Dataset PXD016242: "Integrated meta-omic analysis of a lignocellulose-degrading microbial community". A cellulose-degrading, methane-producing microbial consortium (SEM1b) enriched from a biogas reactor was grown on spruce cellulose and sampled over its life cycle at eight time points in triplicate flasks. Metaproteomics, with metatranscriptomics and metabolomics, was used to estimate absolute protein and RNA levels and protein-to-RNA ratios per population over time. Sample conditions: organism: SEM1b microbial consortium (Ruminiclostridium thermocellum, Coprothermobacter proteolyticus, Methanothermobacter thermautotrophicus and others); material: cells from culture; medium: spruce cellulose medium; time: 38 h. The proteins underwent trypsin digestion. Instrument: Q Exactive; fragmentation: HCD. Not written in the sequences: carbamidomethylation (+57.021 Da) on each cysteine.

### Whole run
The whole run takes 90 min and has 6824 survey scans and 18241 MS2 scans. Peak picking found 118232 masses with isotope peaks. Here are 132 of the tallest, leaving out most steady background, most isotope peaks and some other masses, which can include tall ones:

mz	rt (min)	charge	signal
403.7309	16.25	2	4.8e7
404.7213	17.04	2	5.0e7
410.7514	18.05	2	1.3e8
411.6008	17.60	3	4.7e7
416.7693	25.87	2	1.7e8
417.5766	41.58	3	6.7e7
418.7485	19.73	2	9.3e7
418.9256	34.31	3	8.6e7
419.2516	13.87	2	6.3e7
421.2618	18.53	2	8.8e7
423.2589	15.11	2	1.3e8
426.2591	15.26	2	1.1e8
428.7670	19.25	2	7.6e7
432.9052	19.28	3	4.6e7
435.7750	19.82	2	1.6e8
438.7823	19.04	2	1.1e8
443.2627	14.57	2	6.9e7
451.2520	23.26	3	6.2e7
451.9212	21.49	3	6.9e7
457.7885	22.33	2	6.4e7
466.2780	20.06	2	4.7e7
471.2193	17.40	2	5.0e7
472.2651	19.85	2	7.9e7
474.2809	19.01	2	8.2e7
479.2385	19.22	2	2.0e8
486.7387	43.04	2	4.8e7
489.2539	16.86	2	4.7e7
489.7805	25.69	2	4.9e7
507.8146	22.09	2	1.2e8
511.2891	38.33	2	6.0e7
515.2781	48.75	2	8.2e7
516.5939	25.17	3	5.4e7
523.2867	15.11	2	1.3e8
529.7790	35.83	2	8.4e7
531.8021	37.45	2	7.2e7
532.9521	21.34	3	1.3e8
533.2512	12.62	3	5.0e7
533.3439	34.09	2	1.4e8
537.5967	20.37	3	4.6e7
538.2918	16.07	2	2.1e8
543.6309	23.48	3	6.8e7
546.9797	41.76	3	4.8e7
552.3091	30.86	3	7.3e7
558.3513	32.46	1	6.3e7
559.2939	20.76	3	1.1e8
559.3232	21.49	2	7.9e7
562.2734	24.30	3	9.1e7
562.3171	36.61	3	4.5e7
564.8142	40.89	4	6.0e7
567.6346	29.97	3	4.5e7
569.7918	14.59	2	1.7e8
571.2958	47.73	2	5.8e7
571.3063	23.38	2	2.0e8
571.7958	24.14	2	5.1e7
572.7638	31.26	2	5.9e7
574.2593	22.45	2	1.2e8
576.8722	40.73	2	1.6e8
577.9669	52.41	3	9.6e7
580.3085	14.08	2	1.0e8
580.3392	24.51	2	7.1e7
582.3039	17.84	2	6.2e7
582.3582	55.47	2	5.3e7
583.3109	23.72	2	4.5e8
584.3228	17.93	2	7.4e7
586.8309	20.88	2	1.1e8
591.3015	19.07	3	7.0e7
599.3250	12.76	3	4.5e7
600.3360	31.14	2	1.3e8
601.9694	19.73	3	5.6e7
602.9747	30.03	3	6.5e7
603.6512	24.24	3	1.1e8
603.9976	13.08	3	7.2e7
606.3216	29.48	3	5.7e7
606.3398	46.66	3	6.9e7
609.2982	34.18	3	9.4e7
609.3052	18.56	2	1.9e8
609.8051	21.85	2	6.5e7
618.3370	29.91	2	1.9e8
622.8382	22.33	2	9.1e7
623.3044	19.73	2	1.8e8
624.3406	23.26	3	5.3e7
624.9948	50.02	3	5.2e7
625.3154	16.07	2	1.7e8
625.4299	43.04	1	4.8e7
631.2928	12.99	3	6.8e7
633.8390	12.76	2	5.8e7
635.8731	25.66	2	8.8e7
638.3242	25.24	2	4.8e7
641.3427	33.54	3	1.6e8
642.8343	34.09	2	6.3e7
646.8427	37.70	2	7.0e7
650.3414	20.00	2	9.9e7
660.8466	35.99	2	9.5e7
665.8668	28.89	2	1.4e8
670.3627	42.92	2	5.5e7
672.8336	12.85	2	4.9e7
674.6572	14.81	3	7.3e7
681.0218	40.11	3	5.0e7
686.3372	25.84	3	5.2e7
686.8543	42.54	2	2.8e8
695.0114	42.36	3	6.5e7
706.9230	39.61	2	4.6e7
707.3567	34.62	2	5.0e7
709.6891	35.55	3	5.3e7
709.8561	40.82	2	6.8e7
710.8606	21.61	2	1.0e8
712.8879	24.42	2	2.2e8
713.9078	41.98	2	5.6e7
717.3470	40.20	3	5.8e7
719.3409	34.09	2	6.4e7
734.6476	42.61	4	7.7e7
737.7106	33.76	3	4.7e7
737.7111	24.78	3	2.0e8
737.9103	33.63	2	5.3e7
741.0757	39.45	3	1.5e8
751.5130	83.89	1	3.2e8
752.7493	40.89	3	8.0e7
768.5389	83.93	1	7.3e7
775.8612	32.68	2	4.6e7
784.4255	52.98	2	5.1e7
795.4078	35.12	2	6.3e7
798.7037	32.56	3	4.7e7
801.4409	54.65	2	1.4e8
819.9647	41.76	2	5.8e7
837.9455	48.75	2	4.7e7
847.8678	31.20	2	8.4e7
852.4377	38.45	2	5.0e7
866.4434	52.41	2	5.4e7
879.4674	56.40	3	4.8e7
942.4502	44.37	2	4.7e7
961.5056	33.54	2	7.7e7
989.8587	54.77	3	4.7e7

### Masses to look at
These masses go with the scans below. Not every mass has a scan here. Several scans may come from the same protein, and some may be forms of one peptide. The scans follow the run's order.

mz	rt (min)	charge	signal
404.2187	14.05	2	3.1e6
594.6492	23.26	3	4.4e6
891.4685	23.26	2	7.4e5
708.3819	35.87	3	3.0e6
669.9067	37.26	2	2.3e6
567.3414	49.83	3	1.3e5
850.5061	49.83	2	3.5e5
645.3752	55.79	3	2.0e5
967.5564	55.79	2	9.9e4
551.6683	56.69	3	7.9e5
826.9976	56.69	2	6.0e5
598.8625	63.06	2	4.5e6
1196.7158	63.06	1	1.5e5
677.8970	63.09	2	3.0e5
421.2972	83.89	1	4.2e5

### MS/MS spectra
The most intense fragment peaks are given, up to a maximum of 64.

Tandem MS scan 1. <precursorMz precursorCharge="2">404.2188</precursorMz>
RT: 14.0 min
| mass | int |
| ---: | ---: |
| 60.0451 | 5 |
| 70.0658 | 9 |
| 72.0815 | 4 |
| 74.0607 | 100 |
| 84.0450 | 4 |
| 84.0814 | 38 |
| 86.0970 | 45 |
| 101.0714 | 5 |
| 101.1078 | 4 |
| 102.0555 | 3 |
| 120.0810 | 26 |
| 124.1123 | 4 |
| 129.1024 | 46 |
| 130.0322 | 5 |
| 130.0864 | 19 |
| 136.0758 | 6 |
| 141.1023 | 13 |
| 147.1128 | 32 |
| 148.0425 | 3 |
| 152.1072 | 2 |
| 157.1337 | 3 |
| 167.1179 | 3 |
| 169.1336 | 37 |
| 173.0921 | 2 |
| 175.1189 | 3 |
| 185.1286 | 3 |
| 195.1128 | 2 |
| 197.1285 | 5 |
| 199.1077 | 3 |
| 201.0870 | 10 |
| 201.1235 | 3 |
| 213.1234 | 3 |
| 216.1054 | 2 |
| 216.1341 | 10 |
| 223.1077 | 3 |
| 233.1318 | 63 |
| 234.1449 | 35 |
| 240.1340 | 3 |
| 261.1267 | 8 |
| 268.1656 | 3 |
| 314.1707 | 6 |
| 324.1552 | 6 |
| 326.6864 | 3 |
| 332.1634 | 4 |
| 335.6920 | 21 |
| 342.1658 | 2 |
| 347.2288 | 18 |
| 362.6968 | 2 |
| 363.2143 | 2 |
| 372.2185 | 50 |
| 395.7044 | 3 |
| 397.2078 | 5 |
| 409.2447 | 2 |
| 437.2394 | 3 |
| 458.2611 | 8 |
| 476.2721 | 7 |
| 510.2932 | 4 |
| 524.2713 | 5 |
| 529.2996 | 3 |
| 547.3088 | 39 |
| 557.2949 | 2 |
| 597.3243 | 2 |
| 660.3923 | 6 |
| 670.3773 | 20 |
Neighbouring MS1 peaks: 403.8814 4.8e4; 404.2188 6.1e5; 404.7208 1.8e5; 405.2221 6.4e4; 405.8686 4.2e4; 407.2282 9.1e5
Peptide call: M(+15.99)IAELSK
Probability: 0.99
Could also be: none in contention
Source protein: 3-phosphoshikimate 1-carboxyvinyltransferase (aroA, A3DGD9, Acetivibrio thermocellus)
Marked peaks: 147.11 y1, 234.14 y2, 347.23 y3, 476.27 y4, 547.31 y5, 660.39 y6, 261.13 b2, 332.16 b3, 129.10 y1-H2O, 130.09 y1-NH3, 216.13 y2-H2O, 458.26 y4-H2O, 529.30 y5-H2O, 197.13 b2-CH4SO, 268.17 b3-CH4SO, 397.21 b4-CH4SO, 510.29 b5-CH4SO, 597.32 b6-CH4SO, 233.13 a2, 372.22 precursor-CH4SO^2, 395.70 precursor-NH3^2, 314.17 internal-IAE, 60.05 imm. S, 84.05 imm. E-H2O, 84.08 imm. K-NH3, 86.10 imm. L/I, 101.11 imm. K, 102.06 imm. E

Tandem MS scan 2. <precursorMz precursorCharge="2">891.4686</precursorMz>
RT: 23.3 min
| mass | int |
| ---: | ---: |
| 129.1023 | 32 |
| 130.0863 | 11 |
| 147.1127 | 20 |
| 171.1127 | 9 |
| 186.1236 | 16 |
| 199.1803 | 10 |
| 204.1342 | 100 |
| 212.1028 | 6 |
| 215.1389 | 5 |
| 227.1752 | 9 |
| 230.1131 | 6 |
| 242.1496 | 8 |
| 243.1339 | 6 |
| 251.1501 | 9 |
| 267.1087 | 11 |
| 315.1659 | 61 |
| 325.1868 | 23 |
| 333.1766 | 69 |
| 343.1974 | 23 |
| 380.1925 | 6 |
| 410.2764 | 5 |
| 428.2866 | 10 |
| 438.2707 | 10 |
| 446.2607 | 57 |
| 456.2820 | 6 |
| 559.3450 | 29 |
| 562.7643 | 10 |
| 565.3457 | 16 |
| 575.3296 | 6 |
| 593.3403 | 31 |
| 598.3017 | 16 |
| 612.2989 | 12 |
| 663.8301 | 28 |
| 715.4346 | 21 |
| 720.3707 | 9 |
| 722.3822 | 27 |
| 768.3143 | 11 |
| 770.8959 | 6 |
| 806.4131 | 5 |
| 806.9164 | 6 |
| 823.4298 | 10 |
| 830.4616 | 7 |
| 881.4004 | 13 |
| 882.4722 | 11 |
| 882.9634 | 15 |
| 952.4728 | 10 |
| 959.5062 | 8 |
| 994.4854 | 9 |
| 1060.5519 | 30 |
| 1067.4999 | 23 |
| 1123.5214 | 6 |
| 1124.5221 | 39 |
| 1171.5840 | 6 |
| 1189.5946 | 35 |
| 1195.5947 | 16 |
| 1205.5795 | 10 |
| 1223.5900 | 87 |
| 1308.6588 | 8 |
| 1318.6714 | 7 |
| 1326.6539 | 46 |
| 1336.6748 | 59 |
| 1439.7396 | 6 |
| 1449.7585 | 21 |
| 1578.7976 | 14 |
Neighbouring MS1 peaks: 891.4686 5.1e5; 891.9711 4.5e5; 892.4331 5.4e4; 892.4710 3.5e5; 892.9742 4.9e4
Peptide call: LGATLHETEDGVIIEGK
Probability: 0.99
Could also be: none in contention
Source protein: 3-phosphoshikimate 1-carboxyvinyltransferase (aroA, A3DGD9, Acetivibrio thermocellus)
Marked peaks: 147.11 y1, 204.13 y2, 333.18 y3, 446.26 y4, 559.35 y5, 715.43 y7, 830.46 y8, 959.51 y9, 1060.55 y10, 1189.59 y11, 1326.65 y12, 663.83 y12^2, 1439.74 y13, 720.37 y13^2, 770.90 y14^2, 806.41 y15^2, 171.11 b2, 242.15 b3, 343.20 b4, 456.28 b5, 593.34 b6, 722.38 b7, 823.43 b8, 952.47 b9, 1067.50 b10, 1124.52 b11, 562.76 b11^2, 1223.59 b12, 612.30 b12^2, 1336.67 b13, 1449.76 b14, 1578.80 b15, 129.10 y1-H2O, 130.09 y1-NH3, 186.12 y2-H2O, 315.17 y3-H2O, 1171.58 y11-H2O, 325.19 b4-H2O, 438.27 b5-H2O, 575.33 b6-H2O, 1205.58 b12-H2O, 1318.67 b13-H2O, 428.29 a5, 565.35 a6, 1195.59 a12, 199.18 internal-II-CO, 212.10 internal-GAT-H2O, 215.14 internal-TL, 227.18 internal-II, 230.11 internal-GAT, 243.13 internal-IE, 251.15 internal-LH, 267.11 internal-HE, 380.19 internal-LHE, 806.92 y15^2 iso1

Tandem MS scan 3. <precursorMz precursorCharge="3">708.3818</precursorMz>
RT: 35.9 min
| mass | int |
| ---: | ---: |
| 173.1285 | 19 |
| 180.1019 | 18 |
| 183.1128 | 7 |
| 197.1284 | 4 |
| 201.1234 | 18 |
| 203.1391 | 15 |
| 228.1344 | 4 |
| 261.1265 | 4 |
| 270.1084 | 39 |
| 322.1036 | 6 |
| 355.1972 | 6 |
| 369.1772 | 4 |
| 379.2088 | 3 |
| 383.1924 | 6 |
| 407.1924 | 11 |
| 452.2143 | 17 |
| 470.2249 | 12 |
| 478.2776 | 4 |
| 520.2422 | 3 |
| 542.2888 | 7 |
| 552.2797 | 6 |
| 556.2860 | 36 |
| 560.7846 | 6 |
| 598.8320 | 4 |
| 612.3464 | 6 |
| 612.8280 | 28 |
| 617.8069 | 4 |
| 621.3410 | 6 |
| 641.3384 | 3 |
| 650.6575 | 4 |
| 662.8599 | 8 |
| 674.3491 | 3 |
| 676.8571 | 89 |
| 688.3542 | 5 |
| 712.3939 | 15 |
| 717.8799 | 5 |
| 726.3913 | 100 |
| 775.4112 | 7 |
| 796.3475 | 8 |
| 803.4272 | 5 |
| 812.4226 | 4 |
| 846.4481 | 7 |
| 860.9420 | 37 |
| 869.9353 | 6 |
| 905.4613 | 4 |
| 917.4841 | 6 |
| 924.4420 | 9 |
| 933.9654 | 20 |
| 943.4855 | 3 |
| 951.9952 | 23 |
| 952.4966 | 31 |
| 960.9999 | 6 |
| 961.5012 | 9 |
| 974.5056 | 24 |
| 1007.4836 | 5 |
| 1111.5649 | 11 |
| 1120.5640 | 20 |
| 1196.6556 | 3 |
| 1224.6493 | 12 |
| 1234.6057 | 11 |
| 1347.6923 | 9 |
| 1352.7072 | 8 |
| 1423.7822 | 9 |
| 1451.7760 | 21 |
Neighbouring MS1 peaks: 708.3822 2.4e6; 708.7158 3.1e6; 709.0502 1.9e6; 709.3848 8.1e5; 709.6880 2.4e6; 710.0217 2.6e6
Peptide call: RVENLYAQHIQVPGDISIA
Probability: 0.99
Could also be: none in contention
Source protein: 3-phosphoshikimate 1-carboxyvinyltransferase (aroA, A3DGD9, Acetivibrio thermocellus)
Marked peaks: 203.14 y2, 612.35 b5, 775.41 b6, 846.45 b7, 974.51 b8, 1111.56 b9, 556.29 b9^2, 1224.65 b10, 612.83 b10^2, 1352.71 b11, 676.86 b11^2, 1451.78 b12, 726.39 b12^2, 803.43 b14^2, 860.94 b15^2, 917.48 b16^2, 961.00 b17^2, 717.88 b12-NH3^2, 952.00 b17-H2O^2, 1196.66 a10, 1423.78 a12, 173.13 internal-IS-CO, 183.11 internal-IS-H2O, 197.13 internal-VP, 201.12 internal-IS, 228.13 internal-NL, 270.11 internal-PGD, 369.18 internal-VPGD, 379.21 internal-QHI, 383.19 internal-PGDI, 470.22 internal-PGDIS, 478.28 internal-HIQV, 520.24 internal-ENLY, 952.50 b17-H2O^2 iso1, 961.50 b17^2 iso1

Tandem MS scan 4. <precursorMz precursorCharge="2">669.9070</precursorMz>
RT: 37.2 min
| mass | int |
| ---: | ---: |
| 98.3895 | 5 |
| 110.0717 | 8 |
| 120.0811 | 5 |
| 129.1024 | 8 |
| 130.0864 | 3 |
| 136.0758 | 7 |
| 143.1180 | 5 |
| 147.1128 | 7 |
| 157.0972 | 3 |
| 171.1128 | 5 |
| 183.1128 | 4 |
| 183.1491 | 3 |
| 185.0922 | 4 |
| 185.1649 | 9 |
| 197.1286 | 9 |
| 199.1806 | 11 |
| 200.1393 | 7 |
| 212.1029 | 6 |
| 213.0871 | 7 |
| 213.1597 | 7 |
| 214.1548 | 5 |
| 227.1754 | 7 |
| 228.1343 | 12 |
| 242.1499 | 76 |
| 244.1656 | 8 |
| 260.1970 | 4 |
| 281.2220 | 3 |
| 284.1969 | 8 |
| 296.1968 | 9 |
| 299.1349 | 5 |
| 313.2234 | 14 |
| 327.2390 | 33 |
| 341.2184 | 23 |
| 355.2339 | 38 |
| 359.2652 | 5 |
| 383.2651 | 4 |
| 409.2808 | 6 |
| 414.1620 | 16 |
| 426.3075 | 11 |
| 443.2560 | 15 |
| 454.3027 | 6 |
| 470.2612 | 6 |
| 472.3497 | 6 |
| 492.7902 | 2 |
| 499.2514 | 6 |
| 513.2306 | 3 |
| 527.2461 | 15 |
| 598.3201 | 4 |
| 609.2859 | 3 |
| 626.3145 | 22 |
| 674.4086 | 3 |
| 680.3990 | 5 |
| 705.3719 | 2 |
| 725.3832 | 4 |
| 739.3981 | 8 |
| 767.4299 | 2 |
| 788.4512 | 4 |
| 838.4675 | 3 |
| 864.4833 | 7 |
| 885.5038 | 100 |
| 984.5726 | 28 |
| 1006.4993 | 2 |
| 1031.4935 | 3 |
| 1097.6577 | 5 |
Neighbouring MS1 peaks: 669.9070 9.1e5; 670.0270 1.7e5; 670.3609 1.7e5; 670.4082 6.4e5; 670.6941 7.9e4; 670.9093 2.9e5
Peptide call: AGLIVPNSDIVIK
Probability: 0.99
Could also be: none in contention
Source protein: 3-phosphoshikimate 1-carboxyvinyltransferase (aroA, A3DGD9, Acetivibrio thermocellus)
Marked peaks: 147.11 y1, 260.20 y2, 359.27 y3, 472.35 y4, 674.41 y6, 788.45 y7, 885.50 y8, 443.26 y8^2, 984.57 y9, 492.79 y9^2, 1097.66 y10, 242.15 b3, 355.23 b4, 454.30 b5, 129.10 y1-H2O, 130.09 y1-NH3, 214.15 a3, 327.24 a4, 426.31 a5, 143.12 internal-GL-CO, 171.11 internal-GL, 185.16 internal-IV-CO, 197.13 internal-VP, 199.18 internal-LI-CO, 212.10 internal-PN, 213.16 internal-IV, 227.18 internal-LI, 284.20 internal-GLI, 299.13 internal-PNS, 383.27 internal-GLIV, 414.16 internal-PNSD, 527.25 internal-PNSDI, 626.31 internal-PNSDIV

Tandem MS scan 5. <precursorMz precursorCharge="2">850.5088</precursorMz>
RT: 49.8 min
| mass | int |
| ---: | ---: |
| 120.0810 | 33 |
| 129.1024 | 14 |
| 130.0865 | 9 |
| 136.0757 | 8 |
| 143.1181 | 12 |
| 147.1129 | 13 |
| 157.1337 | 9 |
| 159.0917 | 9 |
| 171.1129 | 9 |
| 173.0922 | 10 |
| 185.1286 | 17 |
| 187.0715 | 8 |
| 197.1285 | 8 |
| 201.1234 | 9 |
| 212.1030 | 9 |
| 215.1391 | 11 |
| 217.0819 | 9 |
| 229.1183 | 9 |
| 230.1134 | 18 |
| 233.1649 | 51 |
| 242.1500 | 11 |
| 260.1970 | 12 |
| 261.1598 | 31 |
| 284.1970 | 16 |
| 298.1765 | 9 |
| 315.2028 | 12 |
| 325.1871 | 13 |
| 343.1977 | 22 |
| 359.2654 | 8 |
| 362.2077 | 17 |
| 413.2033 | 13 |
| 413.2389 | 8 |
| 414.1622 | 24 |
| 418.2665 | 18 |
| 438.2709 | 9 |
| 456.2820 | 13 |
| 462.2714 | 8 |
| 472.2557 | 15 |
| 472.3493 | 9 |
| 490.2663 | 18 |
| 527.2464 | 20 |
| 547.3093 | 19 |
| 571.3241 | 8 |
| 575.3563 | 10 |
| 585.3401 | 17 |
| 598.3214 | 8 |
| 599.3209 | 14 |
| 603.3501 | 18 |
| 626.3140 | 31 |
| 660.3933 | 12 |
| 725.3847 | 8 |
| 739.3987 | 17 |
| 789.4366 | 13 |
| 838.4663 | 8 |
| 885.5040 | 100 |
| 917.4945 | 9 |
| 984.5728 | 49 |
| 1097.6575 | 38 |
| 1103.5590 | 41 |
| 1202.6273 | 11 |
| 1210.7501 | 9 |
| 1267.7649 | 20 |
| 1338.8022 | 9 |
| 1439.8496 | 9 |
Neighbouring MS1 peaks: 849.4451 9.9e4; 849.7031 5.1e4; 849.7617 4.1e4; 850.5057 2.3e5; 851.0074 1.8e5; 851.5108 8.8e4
Relative to scan 4, this peptide measures about 361.20 Da heavier. Recurring here: that scan's y1, y2, y3, y4, y8, y9 and y10. Shifted by that mass: that scan's b3 to 603.35 (b6 here).
Peptide call: FITAGLIVPNSDIVIK
Probability: 0.99
Could also be: none in contention
Source protein: 3-phosphoshikimate 1-carboxyvinyltransferase (aroA, A3DGD9, Acetivibrio thermocellus)
Marked peaks: 147.11 y1, 260.20 y2, 359.27 y3, 472.35 y4, 885.50 y8, 984.57 y9, 1097.66 y10, 1210.75 y11, 1267.76 y12, 1338.80 y13, 1439.85 y14, 261.16 b2, 362.21 b3, 490.27 b5, 603.35 b6, 129.10 y1-H2O, 130.09 y1-NH3, 472.26 b5-H2O, 585.34 b6-H2O, 233.16 a2, 462.27 a5, 575.36 a6, 143.12 internal-GL-CO, 171.11 internal-GL, 173.09 internal-TA, 197.13 internal-VP, 201.12 internal-DI-CO, 212.10 internal-PN, 215.14 internal-IT, 229.12 internal-DI, 230.11 internal-TAG, 242.15 internal-AGL, 284.20 internal-GLI, 343.20 internal-ITAG, 414.16 internal-PNSD, 527.25 internal-PNSDI, 626.31 internal-PNSDIV, 120.08 imm. F

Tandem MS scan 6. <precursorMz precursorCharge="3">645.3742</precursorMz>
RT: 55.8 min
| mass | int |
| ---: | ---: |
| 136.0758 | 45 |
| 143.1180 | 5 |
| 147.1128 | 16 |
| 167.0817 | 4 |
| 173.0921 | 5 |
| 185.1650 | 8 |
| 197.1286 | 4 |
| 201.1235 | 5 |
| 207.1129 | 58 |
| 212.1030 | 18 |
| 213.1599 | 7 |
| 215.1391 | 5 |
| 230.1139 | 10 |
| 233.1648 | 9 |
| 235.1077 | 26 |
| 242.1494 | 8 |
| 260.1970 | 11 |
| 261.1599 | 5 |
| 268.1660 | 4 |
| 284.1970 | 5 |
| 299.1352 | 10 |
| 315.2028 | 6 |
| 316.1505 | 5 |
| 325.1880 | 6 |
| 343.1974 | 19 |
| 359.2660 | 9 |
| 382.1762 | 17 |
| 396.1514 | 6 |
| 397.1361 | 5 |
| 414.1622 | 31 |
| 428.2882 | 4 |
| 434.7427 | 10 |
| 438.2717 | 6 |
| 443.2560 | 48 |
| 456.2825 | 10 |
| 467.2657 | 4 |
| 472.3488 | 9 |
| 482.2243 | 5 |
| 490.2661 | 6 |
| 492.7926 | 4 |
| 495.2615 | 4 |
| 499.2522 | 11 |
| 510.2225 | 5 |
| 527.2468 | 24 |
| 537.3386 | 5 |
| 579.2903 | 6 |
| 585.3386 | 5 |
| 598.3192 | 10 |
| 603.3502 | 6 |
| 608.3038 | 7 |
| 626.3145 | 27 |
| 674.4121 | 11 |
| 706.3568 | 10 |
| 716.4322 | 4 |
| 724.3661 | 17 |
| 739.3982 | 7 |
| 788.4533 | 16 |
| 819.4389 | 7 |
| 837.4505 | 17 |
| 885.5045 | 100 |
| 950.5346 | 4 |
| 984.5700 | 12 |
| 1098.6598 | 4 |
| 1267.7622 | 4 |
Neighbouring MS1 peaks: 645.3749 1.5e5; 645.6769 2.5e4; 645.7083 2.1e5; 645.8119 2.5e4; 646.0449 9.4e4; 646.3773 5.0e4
Compared with scan 5, the neutral mass is about 234.10 Da heavier. Shared peaks include scan 5's y1, y2, y3, y4, y8, y9 and y12. Shifted by that mass: that scan's b2 to 495.26 (b4 here), b5 to 724.37 (b7 here), b6 to 837.45 (b8 here).
Peptide call: AYFITAGLIVPNSDIVIK
Probability: 0.99
Could also be: none in contention
Source protein: 3-phosphoshikimate 1-carboxyvinyltransferase (aroA, A3DGD9, Acetivibrio thermocellus)
Marked peaks: 147.11 y1, 260.20 y2, 359.27 y3, 472.35 y4, 674.41 y6, 788.45 y7, 885.50 y8, 443.26 y8^2, 984.57 y9, 492.79 y9^2, 1267.76 y12, 235.11 b2, 382.18 b3, 495.26 b4, 724.37 b7, 837.45 b8, 950.53 b9, 434.74 y8-NH3^2, 706.36 b7-H2O, 819.44 b8-H2O, 207.11 a2, 467.27 a4, 173.09 internal-TA, 185.17 internal-IV-CO, 197.13 internal-VP, 212.10 internal-PN, 213.16 internal-IV, 215.14 internal-IT, 230.11 internal-TAG, 233.16 internal-FI-CO, 242.15 internal-AGL, 261.16 internal-FI, 284.20 internal-GLI, 299.14 internal-PNS, 316.15 internal-SDI, 343.20 internal-ITAG, 414.16 internal-PNSD, 527.25 internal-PNSDI, 626.31 internal-PNSDIV, 136.08 imm. Y

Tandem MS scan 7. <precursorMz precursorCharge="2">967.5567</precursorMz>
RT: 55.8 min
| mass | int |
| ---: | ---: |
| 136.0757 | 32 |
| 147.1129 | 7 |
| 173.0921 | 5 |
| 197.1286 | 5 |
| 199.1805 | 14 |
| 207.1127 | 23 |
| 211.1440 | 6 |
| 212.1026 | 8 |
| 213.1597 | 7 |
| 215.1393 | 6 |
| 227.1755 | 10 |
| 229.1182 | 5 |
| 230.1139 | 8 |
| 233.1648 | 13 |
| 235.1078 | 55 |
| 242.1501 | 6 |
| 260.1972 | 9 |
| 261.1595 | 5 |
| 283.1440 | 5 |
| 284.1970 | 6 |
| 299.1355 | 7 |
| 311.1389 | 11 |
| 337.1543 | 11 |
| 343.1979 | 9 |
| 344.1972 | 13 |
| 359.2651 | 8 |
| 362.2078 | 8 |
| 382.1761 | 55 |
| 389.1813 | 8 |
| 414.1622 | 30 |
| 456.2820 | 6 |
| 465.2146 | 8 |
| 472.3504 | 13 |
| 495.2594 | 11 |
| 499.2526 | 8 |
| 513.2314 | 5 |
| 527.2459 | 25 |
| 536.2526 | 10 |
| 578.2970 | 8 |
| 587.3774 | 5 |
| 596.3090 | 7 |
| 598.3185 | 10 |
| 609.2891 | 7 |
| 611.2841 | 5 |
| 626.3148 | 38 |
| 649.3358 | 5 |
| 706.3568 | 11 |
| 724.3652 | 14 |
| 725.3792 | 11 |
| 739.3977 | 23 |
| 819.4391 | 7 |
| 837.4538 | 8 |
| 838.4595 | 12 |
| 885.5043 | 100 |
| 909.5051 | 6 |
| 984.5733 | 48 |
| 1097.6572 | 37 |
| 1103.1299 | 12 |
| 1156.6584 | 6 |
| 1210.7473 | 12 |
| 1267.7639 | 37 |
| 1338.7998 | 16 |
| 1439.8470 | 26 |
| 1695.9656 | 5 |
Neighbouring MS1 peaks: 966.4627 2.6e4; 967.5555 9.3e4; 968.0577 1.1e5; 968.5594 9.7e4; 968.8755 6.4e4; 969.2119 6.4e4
Same neutral mass as scan 6, at another charge and at about the same time. Shared peaks include that scan's b8, y1, y2, y3, y4, y8, y9 and y12.
Peptide call: AYFITAGLIVPNSDIVIK
Probability: 0.99
Could also be: none in contention
Source protein: 3-phosphoshikimate 1-carboxyvinyltransferase (aroA, A3DGD9, Acetivibrio thermocellus)
Marked peaks: 147.11 y1, 260.20 y2, 359.27 y3, 472.35 y4, 587.38 y5, 885.50 y8, 984.57 y9, 1097.66 y10, 1210.75 y11, 1267.76 y12, 1338.80 y13, 1439.85 y14, 235.11 b2, 382.18 b3, 495.26 b4, 596.31 b5, 724.37 b7, 837.45 b8, 578.30 b5-H2O, 649.34 b6-H2O, 706.36 b7-H2O, 819.44 b8-H2O, 207.11 a2, 173.09 internal-TA, 197.13 internal-VP, 199.18 internal-LI-CO, 212.10 internal-PN, 213.16 internal-IV, 215.14 internal-IT, 227.18 internal-LI, 229.12 internal-DI, 230.11 internal-TAG, 233.16 internal-FI-CO, 242.15 internal-AGL, 261.16 internal-FI, 283.14 internal-YF-CO, 284.20 internal-GLI, 299.14 internal-PNS, 311.14 internal-YF, 343.20 internal-ITAG, 344.20 internal-FIT-H2O, 362.21 internal-FIT, 414.16 internal-PNSD, 527.25 internal-PNSDI, 626.31 internal-PNSDIV, 136.08 imm. Y

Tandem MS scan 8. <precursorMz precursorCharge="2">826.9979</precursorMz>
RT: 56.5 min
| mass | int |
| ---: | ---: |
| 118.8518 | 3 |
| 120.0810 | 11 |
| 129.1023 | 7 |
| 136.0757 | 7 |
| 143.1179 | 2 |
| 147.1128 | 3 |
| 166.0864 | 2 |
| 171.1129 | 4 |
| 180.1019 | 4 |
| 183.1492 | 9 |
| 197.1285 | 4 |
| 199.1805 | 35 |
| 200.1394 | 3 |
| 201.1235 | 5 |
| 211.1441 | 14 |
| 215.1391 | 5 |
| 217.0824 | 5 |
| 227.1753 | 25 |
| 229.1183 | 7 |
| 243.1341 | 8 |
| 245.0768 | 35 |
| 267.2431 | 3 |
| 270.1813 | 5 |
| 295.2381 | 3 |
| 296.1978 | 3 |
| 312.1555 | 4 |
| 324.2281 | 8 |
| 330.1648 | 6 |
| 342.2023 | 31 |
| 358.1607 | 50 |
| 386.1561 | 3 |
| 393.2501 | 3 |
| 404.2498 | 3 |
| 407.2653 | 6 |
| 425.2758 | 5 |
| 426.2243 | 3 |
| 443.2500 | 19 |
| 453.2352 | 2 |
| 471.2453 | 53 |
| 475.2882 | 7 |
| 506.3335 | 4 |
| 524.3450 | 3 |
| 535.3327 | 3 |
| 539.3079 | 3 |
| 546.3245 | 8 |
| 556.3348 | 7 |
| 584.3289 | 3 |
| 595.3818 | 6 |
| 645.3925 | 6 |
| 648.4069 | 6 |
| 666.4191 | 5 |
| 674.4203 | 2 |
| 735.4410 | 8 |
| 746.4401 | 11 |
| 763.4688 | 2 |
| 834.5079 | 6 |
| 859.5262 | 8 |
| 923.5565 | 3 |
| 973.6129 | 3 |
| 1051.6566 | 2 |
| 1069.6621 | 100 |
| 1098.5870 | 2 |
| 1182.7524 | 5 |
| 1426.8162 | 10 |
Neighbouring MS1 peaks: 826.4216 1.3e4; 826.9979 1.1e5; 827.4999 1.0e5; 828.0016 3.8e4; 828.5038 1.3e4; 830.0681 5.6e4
Peptide call: LIDEIPIITVAASVAK
Probability: 0.99
Could also be: none in contention
Source protein: 3-phosphoshikimate 1-carboxyvinyltransferase (aroA, A3DGD9, Acetivibrio thermocellus)
Marked peaks: 147.11 y1, 404.25 y4, 475.29 y5, 546.32 y6, 645.39 y7, 746.44 y8, 859.53 y9, 1069.66 y11, 535.33 y11^2, 1182.75 y12, 1426.82 y14, 227.18 b2, 342.20 b3, 471.25 b4, 584.33 b5, 129.10 y1-H2O, 200.14 y2-H2O, 201.12 y2-NH3, 1051.66 y11-H2O, 453.24 b4-H2O, 199.18 a2, 443.25 a4, 556.33 a5, 143.12 internal-VA-CO, 171.11 internal-VA, 183.15 internal-IP-CO, 197.13 internal-IT-H2O, 211.14 internal-IP, 215.14 internal-IT, 217.08 internal-DE-CO, 229.12 internal-ID, 243.13 internal-EI, 245.08 internal-DE, 324.23 internal-IPI, 358.16 internal-IDE, 425.28 internal-PIIT, 524.35 internal-PIITV, 595.38 internal-PIITVA

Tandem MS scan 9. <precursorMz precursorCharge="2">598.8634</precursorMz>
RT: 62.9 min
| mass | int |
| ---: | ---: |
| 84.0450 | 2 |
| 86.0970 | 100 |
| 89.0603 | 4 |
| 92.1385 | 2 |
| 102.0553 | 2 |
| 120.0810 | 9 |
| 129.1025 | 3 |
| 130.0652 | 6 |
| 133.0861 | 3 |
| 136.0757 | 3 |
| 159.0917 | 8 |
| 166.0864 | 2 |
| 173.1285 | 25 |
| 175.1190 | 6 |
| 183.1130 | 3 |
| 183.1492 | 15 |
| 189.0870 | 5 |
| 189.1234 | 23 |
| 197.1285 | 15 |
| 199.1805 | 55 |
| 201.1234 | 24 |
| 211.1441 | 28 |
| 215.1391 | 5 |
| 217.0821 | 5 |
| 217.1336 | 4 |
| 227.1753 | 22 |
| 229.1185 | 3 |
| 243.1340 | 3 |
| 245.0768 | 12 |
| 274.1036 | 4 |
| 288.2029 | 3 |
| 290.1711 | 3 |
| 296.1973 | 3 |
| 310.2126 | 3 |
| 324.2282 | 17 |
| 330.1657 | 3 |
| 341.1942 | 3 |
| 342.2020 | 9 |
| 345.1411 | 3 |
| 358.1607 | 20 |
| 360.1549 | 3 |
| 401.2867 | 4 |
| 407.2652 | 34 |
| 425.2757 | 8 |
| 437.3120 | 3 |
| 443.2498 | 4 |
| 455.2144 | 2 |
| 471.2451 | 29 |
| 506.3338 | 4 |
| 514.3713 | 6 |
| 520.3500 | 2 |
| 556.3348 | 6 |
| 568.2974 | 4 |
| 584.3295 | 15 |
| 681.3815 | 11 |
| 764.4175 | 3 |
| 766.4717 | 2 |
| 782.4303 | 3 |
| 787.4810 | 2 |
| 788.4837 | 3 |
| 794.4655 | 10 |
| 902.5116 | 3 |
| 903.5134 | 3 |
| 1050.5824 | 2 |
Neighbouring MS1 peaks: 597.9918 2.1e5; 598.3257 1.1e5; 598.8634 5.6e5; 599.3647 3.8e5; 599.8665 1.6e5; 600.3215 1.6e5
Compared with scan 8, the neutral mass is about 456.27 Da lighter. Shared peaks include scan 8's b2, b3, b4 and b5. Shifted by that mass: that scan's y7 to 189.12 (y2 here), y8 to 290.17 (y3 here).
Peptide call: LIDEIPIITVA
Probability: 0.99
Could also be: none in contention
Source protein: 3-phosphoshikimate 1-carboxyvinyltransferase (aroA, A3DGD9, Acetivibrio thermocellus)
Marked peaks: 189.12 y2, 290.17 y3, 227.18 b2, 342.20 b3, 471.25 b4, 584.33 b5, 681.38 b6, 794.47 b7, 199.18 a2, 443.25 a4, 556.33 a5, 766.47 a7, 173.13 internal-TV-CO, 183.11 internal-TV-H2O, 183.15 internal-IP-CO, 197.13 internal-IT-H2O, 201.12 internal-TV, 211.14 internal-IP, 215.14 internal-IT, 217.08 internal-DE-CO, 229.12 internal-ID, 243.13 internal-EI, 245.08 internal-DE, 324.23 internal-IPI, 358.16 internal-IDE, 425.28 internal-PIIT, 437.31 internal-IPII, 455.21 internal-DEIP, 84.05 imm. E-H2O, 86.10 imm. L/I, 102.06 imm. E

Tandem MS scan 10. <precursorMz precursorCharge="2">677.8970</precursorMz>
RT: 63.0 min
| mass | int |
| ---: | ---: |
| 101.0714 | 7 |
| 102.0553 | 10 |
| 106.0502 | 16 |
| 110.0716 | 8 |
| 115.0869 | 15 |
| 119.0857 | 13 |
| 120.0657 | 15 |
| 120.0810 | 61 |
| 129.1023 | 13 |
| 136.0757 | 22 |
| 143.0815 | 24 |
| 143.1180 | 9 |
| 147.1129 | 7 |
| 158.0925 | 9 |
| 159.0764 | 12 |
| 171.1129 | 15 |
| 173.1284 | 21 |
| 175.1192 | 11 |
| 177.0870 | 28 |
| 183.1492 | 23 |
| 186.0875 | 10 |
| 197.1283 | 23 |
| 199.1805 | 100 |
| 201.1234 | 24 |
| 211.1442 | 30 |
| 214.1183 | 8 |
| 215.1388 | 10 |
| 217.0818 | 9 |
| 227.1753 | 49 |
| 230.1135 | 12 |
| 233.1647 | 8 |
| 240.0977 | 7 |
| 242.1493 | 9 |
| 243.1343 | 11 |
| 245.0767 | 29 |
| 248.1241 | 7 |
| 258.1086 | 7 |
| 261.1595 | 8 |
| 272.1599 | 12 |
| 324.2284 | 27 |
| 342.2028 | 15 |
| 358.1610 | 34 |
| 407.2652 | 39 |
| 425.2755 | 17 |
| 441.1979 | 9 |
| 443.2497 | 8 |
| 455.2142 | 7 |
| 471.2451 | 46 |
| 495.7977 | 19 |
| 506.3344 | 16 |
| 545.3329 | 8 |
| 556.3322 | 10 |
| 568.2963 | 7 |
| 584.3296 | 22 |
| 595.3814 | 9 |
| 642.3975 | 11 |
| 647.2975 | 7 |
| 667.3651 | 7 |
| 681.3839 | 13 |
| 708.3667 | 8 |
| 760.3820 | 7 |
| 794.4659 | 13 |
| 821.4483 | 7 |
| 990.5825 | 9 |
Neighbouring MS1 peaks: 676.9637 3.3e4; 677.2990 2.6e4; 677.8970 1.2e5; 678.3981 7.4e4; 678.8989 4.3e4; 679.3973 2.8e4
Against scan 9, this peptide measures about 158.07 Da heavier. The two peak together, so the shorter may have broken off the longer in the ion source. Shared peaks include that scan's b2, b3, b4, b5, b6 and b7.
Peptide call: LIDEIPIITVAAS
Probability: 0.99
Could also be: none in contention
Source protein: 3-phosphoshikimate 1-carboxyvinyltransferase (aroA, A3DGD9, Acetivibrio thermocellus)
Marked peaks: 106.05 y1, 177.09 y2, 248.12 y3, 227.18 b2, 342.20 b3, 471.25 b4, 584.33 b5, 681.38 b6, 794.47 b7, 159.08 y2-H2O, 230.11 y3-H2O, 990.58 b9-H2O, 199.18 a2, 443.25 a4, 556.33 a5, 242.15 internal-VAA, 272.16 internal-TVA, 324.23 internal-IPI, 358.16 internal-IDE, 425.28 internal-PIIT, 455.21 internal-DEIP, 595.38 internal-PIITVA, 102.06 imm. E

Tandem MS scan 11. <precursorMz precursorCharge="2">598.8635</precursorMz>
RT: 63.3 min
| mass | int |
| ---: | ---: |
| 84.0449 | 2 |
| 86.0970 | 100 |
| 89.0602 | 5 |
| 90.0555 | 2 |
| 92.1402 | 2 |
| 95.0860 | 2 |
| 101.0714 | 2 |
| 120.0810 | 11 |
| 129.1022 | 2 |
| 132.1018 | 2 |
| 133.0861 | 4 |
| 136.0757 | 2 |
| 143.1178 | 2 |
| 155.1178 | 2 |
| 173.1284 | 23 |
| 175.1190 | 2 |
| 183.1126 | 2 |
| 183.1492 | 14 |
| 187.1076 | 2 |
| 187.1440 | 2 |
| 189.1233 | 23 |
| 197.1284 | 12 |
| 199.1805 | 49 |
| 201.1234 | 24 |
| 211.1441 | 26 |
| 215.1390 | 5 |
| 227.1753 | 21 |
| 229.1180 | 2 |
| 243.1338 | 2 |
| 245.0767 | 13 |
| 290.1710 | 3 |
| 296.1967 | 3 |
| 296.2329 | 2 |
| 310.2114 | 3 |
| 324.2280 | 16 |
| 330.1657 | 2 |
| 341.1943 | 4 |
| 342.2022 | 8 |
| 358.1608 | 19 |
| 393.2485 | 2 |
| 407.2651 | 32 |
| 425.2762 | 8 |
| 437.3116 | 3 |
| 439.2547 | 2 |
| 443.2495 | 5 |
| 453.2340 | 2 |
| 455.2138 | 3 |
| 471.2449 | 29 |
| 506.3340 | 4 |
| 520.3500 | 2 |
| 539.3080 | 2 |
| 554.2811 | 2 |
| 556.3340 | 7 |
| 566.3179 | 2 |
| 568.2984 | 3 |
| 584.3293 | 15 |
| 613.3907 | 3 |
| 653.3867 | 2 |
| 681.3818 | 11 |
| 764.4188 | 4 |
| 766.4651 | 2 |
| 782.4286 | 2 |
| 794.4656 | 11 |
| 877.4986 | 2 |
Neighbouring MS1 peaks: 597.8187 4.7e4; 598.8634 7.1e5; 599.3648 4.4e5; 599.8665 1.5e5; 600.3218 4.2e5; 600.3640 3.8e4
Same precursor as scan 9 and at about the same time. Recurring here: scan 9's b2, b3, b4, b5, b6, b7, y2 and y3.
Peptide call: LIDEIPIITVA
Probability: 0.99
Could also be: none in contention
Source protein: 3-phosphoshikimate 1-carboxyvinyltransferase (aroA, A3DGD9, Acetivibrio thermocellus)
Marked peaks: 90.06 y1, 189.12 y2, 290.17 y3, 613.39 y6, 227.18 b2, 342.20 b3, 471.24 b4, 584.33 b5, 681.38 b6, 794.47 b7, 453.23 b4-H2O, 566.32 b5-H2O, 199.18 a2, 443.25 a4, 556.33 a5, 653.39 a6, 173.13 internal-TV-CO, 183.11 internal-TV-H2O, 183.15 internal-IP-CO, 187.14 internal-IT-CO, 197.13 internal-IT-H2O, 201.12 internal-TV, 211.14 internal-IP, 215.14 internal-IT, 229.12 internal-ID, 243.13 internal-EI, 245.08 internal-DE, 324.23 internal-IPI, 358.16 internal-IDE, 425.28 internal-PIIT, 437.31 internal-IPII, 455.21 internal-DEIP, 84.04 imm. E-H2O, 86.10 imm. L/I

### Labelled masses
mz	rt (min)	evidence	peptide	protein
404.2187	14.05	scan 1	M(+15.99)IAELSK	aroA
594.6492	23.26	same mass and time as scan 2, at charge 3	LGATLHETEDGVIIEGK	aroA
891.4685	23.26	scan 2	LGATLHETEDGVIIEGK	aroA
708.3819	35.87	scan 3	RVENLYAQHIQVPGDISIA	aroA
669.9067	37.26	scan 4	AGLIVPNSDIVIK	aroA
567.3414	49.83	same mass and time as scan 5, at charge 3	FITAGLIVPNSDIVIK	aroA
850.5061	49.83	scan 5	FITAGLIVPNSDIVIK	aroA
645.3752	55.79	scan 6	AYFITAGLIVPNSDIVIK	aroA
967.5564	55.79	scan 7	AYFITAGLIVPNSDIVIK	aroA
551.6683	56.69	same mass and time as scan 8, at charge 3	LIDEIPIITVAASVAK	aroA
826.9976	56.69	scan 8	LIDEIPIITVAASVAK	aroA
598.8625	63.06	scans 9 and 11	LIDEIPIITVA	aroA
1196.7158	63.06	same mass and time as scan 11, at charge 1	LIDEIPIITVA	aroA
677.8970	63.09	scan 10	LIDEIPIITVAAS	aroA
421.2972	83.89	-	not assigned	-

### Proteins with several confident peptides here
- Scans 1, 2, 3, 4, 5, 6, 7, 8, 9, 10 and 11: 9 peptides of 3-phosphoshikimate 1-carboxyvinyltransferase (aroA, A3DGD9, Acetivibrio thermocellus). These scans cover residues 216-252, 310-325 and 347-370 of its 423 residues.